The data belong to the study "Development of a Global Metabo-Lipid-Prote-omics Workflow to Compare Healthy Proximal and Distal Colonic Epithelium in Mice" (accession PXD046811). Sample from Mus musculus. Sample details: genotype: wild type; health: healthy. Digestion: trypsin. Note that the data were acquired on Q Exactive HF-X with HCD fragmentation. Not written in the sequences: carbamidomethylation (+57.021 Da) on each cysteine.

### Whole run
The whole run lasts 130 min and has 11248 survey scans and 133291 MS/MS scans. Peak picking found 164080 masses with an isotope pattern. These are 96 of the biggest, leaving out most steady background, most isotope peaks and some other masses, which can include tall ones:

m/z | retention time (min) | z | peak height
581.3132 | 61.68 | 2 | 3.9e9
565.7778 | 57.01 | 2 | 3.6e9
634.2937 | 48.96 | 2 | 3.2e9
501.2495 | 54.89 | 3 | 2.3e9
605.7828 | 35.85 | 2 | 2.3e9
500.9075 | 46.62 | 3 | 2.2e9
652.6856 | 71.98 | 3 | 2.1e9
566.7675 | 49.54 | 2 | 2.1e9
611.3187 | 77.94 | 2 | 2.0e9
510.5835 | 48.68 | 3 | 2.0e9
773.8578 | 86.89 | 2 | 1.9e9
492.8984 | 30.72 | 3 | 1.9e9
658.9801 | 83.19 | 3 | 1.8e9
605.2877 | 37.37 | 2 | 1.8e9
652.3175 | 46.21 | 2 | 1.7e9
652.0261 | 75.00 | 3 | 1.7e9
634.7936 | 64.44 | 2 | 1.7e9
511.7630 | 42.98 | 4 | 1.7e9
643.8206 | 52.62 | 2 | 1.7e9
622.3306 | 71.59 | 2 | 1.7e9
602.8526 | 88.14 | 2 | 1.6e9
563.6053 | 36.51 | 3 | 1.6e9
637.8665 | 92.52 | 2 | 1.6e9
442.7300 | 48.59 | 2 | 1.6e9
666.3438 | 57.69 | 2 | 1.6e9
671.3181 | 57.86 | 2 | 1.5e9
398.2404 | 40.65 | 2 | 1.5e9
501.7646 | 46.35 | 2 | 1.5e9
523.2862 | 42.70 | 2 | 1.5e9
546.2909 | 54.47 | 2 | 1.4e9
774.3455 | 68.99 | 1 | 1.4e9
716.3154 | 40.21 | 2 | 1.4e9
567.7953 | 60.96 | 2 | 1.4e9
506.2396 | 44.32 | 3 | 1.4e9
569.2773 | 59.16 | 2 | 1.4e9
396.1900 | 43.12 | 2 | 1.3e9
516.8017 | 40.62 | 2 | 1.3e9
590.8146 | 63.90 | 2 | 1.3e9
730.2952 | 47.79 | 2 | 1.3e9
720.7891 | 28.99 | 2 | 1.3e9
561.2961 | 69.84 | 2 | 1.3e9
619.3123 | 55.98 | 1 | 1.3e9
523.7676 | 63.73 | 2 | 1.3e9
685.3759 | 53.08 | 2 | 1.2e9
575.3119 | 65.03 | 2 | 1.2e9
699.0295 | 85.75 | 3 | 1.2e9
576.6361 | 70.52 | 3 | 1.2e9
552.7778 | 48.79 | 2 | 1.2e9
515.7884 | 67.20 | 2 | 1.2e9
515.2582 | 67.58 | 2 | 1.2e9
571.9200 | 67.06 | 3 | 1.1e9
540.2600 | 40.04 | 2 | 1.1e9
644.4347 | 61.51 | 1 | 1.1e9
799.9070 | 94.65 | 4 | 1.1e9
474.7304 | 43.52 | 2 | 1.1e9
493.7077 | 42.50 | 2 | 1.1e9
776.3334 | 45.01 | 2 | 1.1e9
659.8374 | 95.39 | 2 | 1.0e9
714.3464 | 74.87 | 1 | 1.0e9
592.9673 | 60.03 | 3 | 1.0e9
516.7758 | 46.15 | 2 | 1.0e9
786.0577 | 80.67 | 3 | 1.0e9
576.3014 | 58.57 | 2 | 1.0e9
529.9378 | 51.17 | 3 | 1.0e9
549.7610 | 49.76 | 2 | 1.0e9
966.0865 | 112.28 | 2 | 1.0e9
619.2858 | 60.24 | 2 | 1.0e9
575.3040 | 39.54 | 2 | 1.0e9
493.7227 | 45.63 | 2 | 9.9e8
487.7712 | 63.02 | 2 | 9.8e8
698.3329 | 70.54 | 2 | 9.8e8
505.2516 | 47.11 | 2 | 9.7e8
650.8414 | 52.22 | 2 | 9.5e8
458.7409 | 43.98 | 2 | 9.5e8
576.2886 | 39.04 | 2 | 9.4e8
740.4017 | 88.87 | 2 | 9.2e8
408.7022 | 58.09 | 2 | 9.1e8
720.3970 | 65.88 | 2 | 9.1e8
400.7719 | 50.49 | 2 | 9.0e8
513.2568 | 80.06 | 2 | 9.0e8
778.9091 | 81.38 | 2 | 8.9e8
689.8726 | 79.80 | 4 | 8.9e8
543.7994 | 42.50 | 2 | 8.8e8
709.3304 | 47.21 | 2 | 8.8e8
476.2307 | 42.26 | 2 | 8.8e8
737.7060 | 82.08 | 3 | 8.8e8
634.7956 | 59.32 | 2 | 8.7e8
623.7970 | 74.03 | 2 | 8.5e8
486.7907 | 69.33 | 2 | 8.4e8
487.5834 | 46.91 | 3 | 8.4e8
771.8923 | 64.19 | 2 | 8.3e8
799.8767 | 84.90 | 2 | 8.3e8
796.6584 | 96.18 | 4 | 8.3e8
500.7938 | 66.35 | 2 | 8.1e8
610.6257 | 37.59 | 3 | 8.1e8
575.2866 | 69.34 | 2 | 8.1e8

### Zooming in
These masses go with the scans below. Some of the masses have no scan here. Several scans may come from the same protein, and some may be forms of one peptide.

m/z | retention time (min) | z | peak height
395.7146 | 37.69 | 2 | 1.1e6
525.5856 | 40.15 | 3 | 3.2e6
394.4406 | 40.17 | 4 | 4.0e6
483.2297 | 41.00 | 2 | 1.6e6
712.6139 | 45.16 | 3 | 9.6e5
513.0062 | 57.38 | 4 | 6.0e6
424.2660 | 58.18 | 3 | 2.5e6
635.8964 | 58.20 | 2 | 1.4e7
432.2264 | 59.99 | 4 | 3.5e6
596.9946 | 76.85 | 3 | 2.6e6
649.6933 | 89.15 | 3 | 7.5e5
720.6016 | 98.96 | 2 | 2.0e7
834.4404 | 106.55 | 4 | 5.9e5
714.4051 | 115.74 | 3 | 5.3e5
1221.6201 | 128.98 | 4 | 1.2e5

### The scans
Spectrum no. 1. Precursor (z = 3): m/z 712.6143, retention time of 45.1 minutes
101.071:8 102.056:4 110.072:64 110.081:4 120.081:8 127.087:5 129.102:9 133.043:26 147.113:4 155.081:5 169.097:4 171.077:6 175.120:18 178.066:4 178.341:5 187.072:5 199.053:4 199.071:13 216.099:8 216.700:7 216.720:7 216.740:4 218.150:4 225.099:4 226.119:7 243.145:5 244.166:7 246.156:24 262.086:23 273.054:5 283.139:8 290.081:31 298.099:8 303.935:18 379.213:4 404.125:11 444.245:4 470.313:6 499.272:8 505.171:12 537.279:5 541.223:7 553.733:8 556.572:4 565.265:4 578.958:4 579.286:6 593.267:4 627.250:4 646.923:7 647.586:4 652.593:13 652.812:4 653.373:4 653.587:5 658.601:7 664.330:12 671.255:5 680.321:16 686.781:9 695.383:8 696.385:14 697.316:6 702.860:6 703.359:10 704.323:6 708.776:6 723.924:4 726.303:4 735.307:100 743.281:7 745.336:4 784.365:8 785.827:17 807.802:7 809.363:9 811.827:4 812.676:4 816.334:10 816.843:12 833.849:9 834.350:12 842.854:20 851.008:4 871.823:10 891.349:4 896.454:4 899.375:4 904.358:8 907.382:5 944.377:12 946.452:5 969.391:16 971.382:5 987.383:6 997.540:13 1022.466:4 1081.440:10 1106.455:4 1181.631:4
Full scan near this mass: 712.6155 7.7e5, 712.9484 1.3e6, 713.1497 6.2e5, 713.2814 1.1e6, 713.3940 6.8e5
Assigned peaks: no ion series assigned
Best candidate: none found

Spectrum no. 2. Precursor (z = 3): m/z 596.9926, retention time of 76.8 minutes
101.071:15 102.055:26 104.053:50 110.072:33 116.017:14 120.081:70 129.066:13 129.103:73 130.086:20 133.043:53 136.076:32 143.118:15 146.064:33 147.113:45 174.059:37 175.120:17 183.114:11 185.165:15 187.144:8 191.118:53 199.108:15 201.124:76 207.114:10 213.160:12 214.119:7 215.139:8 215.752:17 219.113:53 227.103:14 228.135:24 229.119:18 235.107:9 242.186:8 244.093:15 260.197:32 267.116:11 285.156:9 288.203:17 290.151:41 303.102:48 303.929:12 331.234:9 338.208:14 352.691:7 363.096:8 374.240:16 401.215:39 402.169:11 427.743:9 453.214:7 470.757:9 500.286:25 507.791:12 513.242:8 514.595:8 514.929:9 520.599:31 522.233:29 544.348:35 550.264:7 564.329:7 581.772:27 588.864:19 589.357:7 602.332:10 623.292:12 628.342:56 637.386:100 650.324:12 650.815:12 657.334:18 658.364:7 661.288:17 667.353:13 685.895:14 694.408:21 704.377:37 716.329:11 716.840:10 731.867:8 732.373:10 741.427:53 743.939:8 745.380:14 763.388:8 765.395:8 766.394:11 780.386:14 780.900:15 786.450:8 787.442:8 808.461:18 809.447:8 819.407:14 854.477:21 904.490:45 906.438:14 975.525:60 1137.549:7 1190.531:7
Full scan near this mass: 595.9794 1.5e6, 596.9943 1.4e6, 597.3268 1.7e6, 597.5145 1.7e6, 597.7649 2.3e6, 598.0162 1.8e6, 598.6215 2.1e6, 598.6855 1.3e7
Assigned peaks: imm. Q at 101.071 | imm. E at 102.055 | imm. M at 104.053 | imm. H at 110.072 | y1-18 at 129.103 | y1-17 at 130.086 | a1 at 146.064 | y1 at 147.113 | b1 at 174.059 | y2-18 at 242.186 | y2 at 260.197 | b2 at 303.102 | y3 at 331.234 | b3 at 402.169 | y10^2 at 588.864 | y11^2 at 637.386 | y12-17^2 at 685.895 | y12^2 at 694.408 | y13^2 at 743.939 | b13^2 at 765.395 | y14^2 at 808.461
Best candidate: [Acetyl]-MEVNPPKQEHLLALK
Conf.: confident
From: Trafficking protein particle complex subunit 13 (Trappc13, Q3TIR1)
Probably co-isolated: AFAYLQVPER [z=2] - y1 at 175.120 | b2 at 219.113 | b3 at 290.151 | y3 at 401.215 | b4 at 453.214 | y4 at 500.286 | y5 at 628.342 | y6 at 741.427 | y7 at 904.490 | y8 at 975.525

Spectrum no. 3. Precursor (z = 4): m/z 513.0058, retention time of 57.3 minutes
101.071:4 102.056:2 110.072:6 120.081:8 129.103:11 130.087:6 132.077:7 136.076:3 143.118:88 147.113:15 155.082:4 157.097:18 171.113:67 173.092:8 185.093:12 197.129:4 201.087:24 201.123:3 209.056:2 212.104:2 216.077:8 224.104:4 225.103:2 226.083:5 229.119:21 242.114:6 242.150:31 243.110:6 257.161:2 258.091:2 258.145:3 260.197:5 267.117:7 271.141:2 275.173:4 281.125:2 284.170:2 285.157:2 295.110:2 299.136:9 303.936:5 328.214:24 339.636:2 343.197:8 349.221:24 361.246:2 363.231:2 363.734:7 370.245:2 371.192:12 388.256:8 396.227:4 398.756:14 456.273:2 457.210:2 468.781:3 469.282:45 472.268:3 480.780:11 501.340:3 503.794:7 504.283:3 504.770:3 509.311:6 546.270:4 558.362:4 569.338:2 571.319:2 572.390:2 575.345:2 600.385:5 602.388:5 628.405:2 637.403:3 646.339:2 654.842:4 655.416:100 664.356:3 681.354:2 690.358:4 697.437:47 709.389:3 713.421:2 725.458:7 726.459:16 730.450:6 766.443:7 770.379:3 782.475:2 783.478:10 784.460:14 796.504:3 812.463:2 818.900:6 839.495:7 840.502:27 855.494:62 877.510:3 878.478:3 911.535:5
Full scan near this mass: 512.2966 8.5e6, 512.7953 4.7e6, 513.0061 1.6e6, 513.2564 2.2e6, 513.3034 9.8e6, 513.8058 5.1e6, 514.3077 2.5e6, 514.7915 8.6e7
Assigned peaks: imm. Q at 101.071 | imm. H at 110.072 | imm. F at 120.081 | y1-18 at 129.103 | y1-17 at 130.087 | a2 at 143.118 | y1 at 147.113 | b2 at 171.113 | a3 at 257.161 | y2 at 284.170 | b3 at 285.157 | internal IQT at 343.197 | y14^3 at 546.270 | y5 at 571.319 | y11^2 at 654.842 | y12-18^2 at 681.354 | y12^2 at 690.358 | y13^2 at 770.379 | y7 at 812.463 | y14^2 at 818.900
Best candidate: AVNQPCAPDHFIQTVSHK
Conf.: confident
From: von Willebrand factor A domain-containing protein 8 (Vwa8, Q8CC88)
Probably co-isolated: SPGGPGPLTLK [z=2] - b2 at 185.093 | b3 at 242.114 | y2 at 260.197 | b4 at 299.136 | y3 at 361.246 | y6 at 628.405 | y7 at 725.458 | y8 at 782.475 | y9 at 839.495

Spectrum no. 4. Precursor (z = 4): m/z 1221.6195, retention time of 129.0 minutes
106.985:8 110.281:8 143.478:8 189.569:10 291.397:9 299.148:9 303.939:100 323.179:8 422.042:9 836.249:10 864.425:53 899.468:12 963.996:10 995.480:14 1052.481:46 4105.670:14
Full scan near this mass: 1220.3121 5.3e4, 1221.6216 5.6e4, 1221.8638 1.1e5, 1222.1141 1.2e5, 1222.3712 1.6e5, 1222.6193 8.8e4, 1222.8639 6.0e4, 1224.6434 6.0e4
Assigned peaks: no ion series assigned
Best candidate: unidentified

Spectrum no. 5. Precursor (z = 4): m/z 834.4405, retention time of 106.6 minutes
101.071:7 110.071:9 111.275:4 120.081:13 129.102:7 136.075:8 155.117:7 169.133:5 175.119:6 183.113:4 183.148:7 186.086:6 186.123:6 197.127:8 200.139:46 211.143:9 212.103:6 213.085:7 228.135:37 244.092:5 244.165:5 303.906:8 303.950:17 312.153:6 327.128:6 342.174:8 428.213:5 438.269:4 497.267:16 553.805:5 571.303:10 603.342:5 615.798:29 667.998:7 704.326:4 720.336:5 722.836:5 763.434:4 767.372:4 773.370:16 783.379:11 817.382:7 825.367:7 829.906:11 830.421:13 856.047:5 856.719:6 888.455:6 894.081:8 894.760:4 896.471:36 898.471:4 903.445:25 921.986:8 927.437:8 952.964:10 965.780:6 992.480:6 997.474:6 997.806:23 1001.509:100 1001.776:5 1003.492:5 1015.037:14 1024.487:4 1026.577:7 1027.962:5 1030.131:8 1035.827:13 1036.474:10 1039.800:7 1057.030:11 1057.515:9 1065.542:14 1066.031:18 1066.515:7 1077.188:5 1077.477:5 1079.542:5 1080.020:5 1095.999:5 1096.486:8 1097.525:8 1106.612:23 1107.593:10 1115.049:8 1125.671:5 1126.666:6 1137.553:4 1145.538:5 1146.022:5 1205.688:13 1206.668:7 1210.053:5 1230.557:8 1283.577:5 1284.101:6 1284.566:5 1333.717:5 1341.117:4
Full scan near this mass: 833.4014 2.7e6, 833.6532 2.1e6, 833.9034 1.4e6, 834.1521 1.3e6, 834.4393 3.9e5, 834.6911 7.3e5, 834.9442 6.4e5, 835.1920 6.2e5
Assigned peaks: imm. Q at 101.071 | imm. F at 120.081 | y1 at 175.119 | internal VDP at 312.153 | internal PLVQ at 438.269 | b9^2 at 497.267 | b10^2 at 553.805 | b5 at 571.303 | b11^2 at 603.342 | y11^2 at 615.798 | y18^3 at 667.998 | y13^2 at 722.836 | y14^2 at 773.370 | b7 at 783.379 | y15^2 at 829.906 | b8 at 896.471 | y16^2 at 903.445 | y17^2 at 952.964 | y18^2 at 1001.509 | y19-17^2 at 1057.030 | y19^2 at 1065.542 | b10 at 1106.612 | y20^2 at 1115.049 | b11 at 1205.688 | b12 at 1333.717
Best candidate: KLEAEPDLPLVQPVFITVDPERDDVAAMAR
Conf.: fairly confident
From: Protein SCO2 homolog, mitochondrial (Sco2, Q8VCL2)

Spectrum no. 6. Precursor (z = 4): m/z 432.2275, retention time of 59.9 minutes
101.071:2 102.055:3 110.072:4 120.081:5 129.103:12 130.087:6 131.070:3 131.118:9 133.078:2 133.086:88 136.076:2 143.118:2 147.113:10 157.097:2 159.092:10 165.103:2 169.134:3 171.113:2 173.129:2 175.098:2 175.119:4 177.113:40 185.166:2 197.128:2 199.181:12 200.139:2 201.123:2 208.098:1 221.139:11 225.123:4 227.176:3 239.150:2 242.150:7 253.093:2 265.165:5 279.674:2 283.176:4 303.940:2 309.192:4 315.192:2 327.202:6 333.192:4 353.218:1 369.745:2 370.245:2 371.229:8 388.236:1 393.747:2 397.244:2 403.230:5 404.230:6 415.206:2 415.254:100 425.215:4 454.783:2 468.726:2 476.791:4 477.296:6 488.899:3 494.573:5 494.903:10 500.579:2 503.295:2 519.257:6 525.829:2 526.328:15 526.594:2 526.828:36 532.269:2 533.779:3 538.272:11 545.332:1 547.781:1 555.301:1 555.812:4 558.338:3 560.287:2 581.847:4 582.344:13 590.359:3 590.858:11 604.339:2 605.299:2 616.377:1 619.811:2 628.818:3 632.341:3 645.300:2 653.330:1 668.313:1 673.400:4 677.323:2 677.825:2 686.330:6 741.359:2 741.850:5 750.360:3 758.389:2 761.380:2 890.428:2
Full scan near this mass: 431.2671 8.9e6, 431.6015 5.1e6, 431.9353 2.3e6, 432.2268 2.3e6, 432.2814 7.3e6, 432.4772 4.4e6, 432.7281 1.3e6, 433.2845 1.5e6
Assigned peaks: imm. Q at 101.071 | imm. E at 102.055 | imm. H at 110.072 | y1-18 at 129.103 | y1-17 at 130.087 | y1 at 147.113 | imm. W at 159.092 | a2 at 199.181 | b2 at 227.176 | y2 at 333.192 | y3 at 404.230 | y12^3 at 500.579 | y4 at 519.257 | y13^3 at 538.272 | b9^2 at 547.781 | y9^2 at 560.287 | y10-18^2 at 619.811 | y10^2 at 628.818 | y5 at 632.341 | y11-18^2 at 677.323 | y11-17^2 at 677.825 | y11^2 at 686.330 | y12-18^2 at 741.359 | y12-17^2 at 741.850 | y12^2 at 750.360 | y6 at 761.380 | y7 at 890.428
Best candidate: LLQDHTKEELDAWK
Conf.: confident
From: von Willebrand factor A domain-containing protein 8 (Vwa8, Q8CC88)

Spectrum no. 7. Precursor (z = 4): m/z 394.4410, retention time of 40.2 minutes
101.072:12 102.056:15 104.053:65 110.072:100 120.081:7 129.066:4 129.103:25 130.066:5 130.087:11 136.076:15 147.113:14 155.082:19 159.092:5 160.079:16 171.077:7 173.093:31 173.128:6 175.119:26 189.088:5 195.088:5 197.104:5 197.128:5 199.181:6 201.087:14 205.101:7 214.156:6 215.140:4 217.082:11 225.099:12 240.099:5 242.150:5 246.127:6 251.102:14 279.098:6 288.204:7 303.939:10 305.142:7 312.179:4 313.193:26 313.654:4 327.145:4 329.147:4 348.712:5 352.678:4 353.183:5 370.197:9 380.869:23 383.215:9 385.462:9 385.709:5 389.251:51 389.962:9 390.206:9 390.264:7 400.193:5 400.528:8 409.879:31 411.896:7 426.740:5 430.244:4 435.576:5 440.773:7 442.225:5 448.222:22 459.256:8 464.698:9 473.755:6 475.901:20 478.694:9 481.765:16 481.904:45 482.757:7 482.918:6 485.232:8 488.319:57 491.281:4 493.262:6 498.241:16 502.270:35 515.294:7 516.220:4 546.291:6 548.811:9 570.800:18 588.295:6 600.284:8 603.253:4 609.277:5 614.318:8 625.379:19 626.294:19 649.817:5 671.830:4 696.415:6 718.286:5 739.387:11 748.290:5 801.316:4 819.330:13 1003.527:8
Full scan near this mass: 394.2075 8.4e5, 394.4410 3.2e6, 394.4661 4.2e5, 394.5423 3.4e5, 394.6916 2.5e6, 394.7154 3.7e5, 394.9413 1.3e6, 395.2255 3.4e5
Assigned peaks: imm. M at 104.053 | imm. H at 110.072 | imm. Y at 136.076 | y1 at 175.119 | internal TD-28 at 189.088 | internal HG at 195.088 | internal SH-28 at 197.104 | internal TI-18 at 197.128 | a2 at 205.101 | internal TI at 215.140 | internal TD at 217.082 | internal SH at 225.099 | internal SY at 251.102 | y2 at 288.204 | y5^2 at 313.193 | y6^2 at 348.712 | y10^3 at 380.869 | y3 at 389.251 | y11^3 at 409.879 | y7^2 at 430.244 | y12^3 at 448.222 | y8^2 at 473.755 | y13^3 at 481.904 | y4 at 488.319 | y9-18^2 at 493.262 | y9^2 at 502.270 | y10^2 at 570.800 | y11^2 at 614.318 | y5 at 625.379 | y12^2 at 671.830 | y6 at 696.415 | y9 at 1003.527
Best candidate: MTDSHGSYAHVTIR
Conf.: confident
From: von Willebrand factor A domain-containing protein 8 (Vwa8, Q8CC88)
Probably co-isolated: AEQLLQDAHR [z=3] - b2 at 201.087 | y2 at 312.179 | b3 at 329.147 | y3 at 383.215 | y4 at 498.241 | y6 at 739.387

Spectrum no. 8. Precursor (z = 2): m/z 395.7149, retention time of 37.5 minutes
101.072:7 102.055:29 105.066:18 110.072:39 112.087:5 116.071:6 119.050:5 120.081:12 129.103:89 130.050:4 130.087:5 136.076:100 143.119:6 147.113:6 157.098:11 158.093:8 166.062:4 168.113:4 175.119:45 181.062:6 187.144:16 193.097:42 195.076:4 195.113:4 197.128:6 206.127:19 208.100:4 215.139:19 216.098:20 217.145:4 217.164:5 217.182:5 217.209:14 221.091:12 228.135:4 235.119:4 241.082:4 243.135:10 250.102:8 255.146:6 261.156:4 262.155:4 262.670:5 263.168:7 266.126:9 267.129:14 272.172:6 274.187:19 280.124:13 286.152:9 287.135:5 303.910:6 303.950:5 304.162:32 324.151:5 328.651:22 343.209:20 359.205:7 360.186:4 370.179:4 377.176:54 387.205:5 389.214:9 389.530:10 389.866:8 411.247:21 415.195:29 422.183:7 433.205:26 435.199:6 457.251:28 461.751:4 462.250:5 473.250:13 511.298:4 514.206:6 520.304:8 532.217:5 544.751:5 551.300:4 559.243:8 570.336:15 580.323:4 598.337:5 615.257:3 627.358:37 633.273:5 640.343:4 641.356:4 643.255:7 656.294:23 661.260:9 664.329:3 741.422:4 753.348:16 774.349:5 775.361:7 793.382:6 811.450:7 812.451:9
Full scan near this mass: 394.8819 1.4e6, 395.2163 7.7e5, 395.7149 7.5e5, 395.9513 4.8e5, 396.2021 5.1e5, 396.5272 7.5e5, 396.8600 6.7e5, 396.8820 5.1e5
Assigned peaks: imm. R-17 at 112.087 | imm. Y at 136.076 | y1-17 at 158.093 | y1 at 175.119 | a2 at 193.097 | b2 at 221.091 | y3 at 343.209 | parent-17^2 at 387.205 | y4 at 457.251 | y5 at 570.336 | y6 at 627.358
Best candidate: YGINPAR
Conf.: fairly confident
From: von Willebrand factor A domain-containing protein 8 (Vwa8, Q8CC88)
Probably co-isolated: GYTLPPHCSR [z=3] - y3 at 422.183 | y4 at 559.243 | y5 at 656.294 | y6 at 753.348

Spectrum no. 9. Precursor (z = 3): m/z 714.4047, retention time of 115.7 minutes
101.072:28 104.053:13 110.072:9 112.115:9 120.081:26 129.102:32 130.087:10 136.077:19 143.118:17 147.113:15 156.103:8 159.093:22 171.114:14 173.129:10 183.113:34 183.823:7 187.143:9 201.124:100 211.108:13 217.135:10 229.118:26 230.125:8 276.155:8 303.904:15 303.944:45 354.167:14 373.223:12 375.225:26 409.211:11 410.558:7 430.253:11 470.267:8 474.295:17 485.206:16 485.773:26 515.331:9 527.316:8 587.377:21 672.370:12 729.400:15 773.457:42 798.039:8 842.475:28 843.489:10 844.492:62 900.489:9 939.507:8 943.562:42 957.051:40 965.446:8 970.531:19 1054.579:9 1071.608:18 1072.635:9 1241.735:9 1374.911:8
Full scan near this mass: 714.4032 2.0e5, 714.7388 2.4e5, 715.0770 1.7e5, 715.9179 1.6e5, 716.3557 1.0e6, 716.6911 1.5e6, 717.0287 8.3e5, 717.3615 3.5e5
Assigned peaks: imm. Q at 101.072 | imm. F at 120.081 | y1-18 at 129.102 | y1-17 at 130.087 | internal GL-28 at 143.118 | y1 at 147.113 | imm. W at 159.093 | internal GL at 171.114 | a2 at 201.124 | b2-18 at 211.108 | b2 at 229.118 | y2 at 276.155 | internal PFK at 373.223 | y3 at 375.225 | y4 at 474.295 | y9-18^2 at 527.316 | y5 at 587.377 | internal PFKGLE at 672.370 | y6 at 773.457 | y7 at 844.492 | b8 at 900.489 | b9-18 at 939.507 | y8 at 943.562 | y17^2 at 957.051 | y9-17 at 1054.579 | y9 at 1071.608 | y11 at 1241.735
Best candidate: EVPFKGLEGLQVAWLVVEK
Conf.: confident
From: Mitogen-activated protein kinase kinase kinase 20 (Map3k20, Q9ESL4)

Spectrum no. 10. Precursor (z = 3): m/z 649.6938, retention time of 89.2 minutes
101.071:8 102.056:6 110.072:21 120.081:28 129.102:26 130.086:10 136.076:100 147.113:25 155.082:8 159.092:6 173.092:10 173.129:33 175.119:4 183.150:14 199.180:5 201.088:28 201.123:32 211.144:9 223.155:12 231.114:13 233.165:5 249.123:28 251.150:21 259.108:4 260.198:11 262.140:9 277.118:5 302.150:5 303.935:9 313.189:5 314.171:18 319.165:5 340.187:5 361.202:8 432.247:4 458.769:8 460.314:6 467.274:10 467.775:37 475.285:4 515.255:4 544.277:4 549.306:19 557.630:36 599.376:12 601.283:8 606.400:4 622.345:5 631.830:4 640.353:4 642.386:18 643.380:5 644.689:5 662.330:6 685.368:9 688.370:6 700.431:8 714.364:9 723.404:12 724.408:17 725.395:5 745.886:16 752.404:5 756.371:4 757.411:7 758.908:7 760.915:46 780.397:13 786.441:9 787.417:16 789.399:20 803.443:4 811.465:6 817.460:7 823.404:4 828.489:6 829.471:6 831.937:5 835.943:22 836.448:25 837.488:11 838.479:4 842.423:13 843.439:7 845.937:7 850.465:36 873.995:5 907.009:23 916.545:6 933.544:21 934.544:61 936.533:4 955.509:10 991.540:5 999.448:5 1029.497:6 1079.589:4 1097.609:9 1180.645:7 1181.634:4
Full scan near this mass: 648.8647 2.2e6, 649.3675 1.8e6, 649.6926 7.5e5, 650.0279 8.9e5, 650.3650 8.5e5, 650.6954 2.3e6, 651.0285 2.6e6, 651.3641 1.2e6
Assigned peaks: imm. Q at 101.071 | imm. E at 102.056 | imm. F at 120.081 | y1-18 at 129.102 | y1-17 at 130.086 | imm. Y at 136.076 | y1 at 147.113 | a2 at 173.092 | b2 at 201.088 | b3 at 314.171 | y7^2 at 458.769 | y10^2 at 640.353 | y13-17^2 at 752.404 | y13^2 at 760.915 | y6-17 at 786.441 | y6 at 803.443 | y14^2 at 817.460 | b15-18^2 at 843.439 | b9-18 at 850.465 | y15^2 at 873.995 | y7 at 916.545 | y8 at 1079.589 | y9 at 1180.645
Best candidate: AELLPSGVTYLQFQRPK
Conf.: confident
From: NAD(P)H oxidase (H2O2-forming) (Duox2, A0A494BAW1)

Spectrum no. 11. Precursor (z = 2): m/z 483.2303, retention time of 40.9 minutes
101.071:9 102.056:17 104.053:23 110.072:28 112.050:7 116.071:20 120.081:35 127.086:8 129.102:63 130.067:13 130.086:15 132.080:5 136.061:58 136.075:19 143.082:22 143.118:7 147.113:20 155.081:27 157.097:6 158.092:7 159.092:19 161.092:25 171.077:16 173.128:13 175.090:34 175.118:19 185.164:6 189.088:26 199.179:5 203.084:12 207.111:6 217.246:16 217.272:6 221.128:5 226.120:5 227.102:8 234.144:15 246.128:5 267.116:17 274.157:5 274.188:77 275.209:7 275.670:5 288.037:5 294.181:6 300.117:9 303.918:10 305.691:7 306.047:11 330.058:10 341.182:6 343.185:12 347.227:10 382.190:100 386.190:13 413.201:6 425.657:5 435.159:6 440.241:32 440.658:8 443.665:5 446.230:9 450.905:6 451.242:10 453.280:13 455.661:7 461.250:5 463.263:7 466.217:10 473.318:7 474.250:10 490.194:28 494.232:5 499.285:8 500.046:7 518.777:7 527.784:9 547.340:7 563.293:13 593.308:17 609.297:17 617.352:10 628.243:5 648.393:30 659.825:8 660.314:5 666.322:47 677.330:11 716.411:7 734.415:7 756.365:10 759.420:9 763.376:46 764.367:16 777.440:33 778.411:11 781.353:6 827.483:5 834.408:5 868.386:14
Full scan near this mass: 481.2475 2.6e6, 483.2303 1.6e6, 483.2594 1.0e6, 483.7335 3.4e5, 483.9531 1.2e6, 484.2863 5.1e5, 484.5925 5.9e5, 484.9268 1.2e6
Assigned peaks: imm. M at 104.053 | imm. Y at 136.075 | y1-17 at 158.092 | a2 at 175.090 | y1 at 175.118 | b2 at 203.084 | internal APG at 226.120 | y2 at 274.188 | y7^2 at 382.190 | y4 at 446.230 | internal PGYGD at 490.194 | y5 at 609.297 | y6 at 666.322 | y7 at 763.376 | y8 at 834.408
Best candidate: MAPGYGDVR
Conf.: confident
From: Trafficking protein particle complex subunit 13 (Trappc13, Q3TIR1)

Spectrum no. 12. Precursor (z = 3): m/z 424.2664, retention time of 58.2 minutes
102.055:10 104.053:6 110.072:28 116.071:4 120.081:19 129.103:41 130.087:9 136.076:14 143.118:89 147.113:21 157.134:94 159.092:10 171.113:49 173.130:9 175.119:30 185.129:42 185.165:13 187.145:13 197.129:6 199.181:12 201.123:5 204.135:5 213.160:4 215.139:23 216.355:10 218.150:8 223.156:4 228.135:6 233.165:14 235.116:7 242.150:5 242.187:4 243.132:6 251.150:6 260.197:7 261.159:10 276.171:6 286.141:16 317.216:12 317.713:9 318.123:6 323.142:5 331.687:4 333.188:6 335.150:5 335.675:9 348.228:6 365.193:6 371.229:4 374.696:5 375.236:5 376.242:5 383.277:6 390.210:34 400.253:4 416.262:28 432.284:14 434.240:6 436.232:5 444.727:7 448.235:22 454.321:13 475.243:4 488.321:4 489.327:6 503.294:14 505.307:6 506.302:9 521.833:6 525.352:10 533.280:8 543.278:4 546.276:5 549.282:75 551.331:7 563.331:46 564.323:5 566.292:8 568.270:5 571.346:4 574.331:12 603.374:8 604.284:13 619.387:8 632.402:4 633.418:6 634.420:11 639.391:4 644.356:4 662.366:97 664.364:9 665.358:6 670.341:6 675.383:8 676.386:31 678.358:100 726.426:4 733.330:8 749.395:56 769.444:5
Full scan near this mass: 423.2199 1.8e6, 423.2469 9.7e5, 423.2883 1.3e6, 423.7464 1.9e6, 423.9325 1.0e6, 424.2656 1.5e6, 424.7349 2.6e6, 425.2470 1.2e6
Assigned peaks: y1-18 at 129.103 | y1-17 at 130.087 | y1 at 147.113 | y2-17 at 201.123 | y2 at 218.150 | b3 at 383.277 | y4 at 432.284 | b5 at 525.352 | y6 at 632.402 | b6 at 639.391 | b7 at 726.426
Best candidate: RIIAANSITLAK
Conf.: fairly confident
From: Inositol monophosphatase 1 (Impa1, O55023)

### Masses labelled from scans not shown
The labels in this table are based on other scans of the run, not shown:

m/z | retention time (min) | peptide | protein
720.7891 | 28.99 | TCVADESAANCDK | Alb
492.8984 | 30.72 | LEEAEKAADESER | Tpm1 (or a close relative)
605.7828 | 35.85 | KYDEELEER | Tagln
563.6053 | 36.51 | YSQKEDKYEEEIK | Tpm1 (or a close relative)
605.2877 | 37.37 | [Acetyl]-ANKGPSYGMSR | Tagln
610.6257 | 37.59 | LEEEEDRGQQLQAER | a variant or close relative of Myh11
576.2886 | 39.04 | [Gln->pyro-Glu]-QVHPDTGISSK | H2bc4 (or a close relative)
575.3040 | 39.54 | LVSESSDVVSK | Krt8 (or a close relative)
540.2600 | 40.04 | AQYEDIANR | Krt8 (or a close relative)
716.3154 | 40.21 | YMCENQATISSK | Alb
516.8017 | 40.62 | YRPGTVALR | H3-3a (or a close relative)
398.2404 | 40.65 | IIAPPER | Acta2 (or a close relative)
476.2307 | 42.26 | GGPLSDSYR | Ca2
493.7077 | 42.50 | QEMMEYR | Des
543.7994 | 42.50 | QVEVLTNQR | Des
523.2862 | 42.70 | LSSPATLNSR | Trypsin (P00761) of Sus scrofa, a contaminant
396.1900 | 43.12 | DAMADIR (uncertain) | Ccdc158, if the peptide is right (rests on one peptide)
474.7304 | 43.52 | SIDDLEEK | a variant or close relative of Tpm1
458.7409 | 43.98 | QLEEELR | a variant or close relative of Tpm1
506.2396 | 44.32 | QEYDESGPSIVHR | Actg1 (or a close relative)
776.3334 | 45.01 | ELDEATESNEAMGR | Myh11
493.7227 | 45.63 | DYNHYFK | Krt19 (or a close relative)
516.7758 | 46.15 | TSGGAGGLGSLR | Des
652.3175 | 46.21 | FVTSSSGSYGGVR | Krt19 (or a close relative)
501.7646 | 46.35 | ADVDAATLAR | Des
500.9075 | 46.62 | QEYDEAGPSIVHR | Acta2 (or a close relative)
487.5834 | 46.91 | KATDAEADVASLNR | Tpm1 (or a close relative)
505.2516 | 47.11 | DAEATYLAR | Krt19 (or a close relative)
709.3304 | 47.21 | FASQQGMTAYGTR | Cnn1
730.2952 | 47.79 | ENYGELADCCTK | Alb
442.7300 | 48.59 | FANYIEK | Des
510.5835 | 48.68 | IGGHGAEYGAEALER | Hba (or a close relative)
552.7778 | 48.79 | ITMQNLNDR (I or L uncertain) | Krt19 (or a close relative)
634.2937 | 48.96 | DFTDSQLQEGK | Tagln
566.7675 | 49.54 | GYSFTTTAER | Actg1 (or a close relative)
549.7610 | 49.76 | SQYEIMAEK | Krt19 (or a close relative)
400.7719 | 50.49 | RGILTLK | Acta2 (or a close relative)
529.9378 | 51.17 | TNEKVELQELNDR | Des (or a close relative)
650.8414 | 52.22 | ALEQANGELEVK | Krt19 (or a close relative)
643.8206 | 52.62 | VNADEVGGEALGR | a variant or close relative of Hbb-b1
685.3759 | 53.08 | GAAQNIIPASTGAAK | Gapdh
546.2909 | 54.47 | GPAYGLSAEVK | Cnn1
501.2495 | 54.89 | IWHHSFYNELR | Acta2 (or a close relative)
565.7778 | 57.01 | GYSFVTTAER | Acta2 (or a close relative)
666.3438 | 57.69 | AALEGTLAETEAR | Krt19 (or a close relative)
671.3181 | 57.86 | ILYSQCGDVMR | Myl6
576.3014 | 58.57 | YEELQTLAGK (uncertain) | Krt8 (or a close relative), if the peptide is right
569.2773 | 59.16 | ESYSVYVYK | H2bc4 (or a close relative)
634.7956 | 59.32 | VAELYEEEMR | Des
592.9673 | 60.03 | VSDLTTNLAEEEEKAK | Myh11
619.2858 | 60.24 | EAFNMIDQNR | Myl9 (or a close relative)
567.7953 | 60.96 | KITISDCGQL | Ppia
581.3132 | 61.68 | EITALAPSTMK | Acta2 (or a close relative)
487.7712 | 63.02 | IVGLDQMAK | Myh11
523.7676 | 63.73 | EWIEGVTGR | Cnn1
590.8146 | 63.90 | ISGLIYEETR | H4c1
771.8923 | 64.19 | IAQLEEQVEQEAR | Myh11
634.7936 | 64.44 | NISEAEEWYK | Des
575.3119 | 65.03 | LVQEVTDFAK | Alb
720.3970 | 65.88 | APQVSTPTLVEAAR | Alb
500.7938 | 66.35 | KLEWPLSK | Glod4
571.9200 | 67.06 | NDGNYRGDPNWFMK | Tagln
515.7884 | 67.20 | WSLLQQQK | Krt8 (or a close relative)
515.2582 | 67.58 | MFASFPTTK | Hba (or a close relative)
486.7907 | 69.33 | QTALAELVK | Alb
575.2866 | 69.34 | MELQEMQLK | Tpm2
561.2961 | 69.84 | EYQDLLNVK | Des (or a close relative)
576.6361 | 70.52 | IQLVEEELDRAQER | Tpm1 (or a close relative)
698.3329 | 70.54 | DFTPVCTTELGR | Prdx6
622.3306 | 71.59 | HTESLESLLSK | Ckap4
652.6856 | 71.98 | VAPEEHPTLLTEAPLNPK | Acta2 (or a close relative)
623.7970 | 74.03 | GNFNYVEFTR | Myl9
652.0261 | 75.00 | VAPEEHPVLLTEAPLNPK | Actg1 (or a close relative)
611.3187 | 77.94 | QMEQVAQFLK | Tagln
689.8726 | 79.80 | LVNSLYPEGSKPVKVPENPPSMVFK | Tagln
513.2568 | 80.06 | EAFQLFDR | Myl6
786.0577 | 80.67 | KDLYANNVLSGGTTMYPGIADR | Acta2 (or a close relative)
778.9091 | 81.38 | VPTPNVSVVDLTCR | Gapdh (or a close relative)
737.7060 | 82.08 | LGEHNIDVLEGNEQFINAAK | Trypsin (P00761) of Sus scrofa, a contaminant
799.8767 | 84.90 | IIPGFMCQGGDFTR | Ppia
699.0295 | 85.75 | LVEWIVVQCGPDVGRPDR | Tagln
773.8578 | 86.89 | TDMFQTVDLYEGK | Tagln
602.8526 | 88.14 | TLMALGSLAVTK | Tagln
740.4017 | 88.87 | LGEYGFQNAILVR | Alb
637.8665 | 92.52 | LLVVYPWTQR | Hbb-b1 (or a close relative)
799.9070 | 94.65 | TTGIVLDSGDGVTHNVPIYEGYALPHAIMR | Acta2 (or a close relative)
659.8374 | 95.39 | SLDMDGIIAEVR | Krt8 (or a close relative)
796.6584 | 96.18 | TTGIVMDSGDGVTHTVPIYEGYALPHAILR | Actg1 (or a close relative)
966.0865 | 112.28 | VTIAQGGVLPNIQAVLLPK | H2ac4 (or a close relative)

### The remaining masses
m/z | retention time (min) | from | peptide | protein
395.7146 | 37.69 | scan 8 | YGINPAR | Vwa8
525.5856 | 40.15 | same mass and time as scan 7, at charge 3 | MTDSHGSYAHVTIR | Vwa8
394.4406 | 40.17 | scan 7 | MTDSHGSYAHVTIR | Vwa8
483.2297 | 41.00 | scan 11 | MAPGYGDVR | Trappc13
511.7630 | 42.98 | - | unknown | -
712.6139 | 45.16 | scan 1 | unknown | -
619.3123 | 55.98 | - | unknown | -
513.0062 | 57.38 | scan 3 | AVNQPCAPDHFIQTVSHK | Vwa8
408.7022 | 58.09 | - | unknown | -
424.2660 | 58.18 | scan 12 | RIIAANSITLAK | Impa1
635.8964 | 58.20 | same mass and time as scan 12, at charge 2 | RIIAANSITLAK | Impa1
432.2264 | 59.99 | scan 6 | LLQDHTKEELDAWK | Vwa8
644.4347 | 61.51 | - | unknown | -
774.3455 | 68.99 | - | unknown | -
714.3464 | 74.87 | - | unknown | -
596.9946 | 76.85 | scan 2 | [Acetyl]-MEVNPPKQEHLLALK | Trappc13
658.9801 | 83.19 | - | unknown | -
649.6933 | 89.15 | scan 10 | AELLPSGVTYLQFQRPK | Duox2
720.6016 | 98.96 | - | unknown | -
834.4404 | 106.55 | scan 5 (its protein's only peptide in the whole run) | KLEAEPDLPLVQPVFITVDPERDDVAAMAR | Sco2 (rests on one peptide)
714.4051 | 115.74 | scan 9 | EVPFKGLEGLQVAWLVVEK | Map3k20
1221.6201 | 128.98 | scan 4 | unknown | -

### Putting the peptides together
- Scans 2 and 11: 2 peptides of Trafficking protein particle complex subunit 13 (Trappc13, Q3TIR1). These scans cover residues 1-15 and 299-307 of its 417 residues.
- Scans 3, 6, 7 and 8: 4 peptides of von Willebrand factor A domain-containing protein 8 (Vwa8, Q8CC88). These scans cover residues 214-227, 381-394, 410-427 and 1837-1843 of its 1905 residues.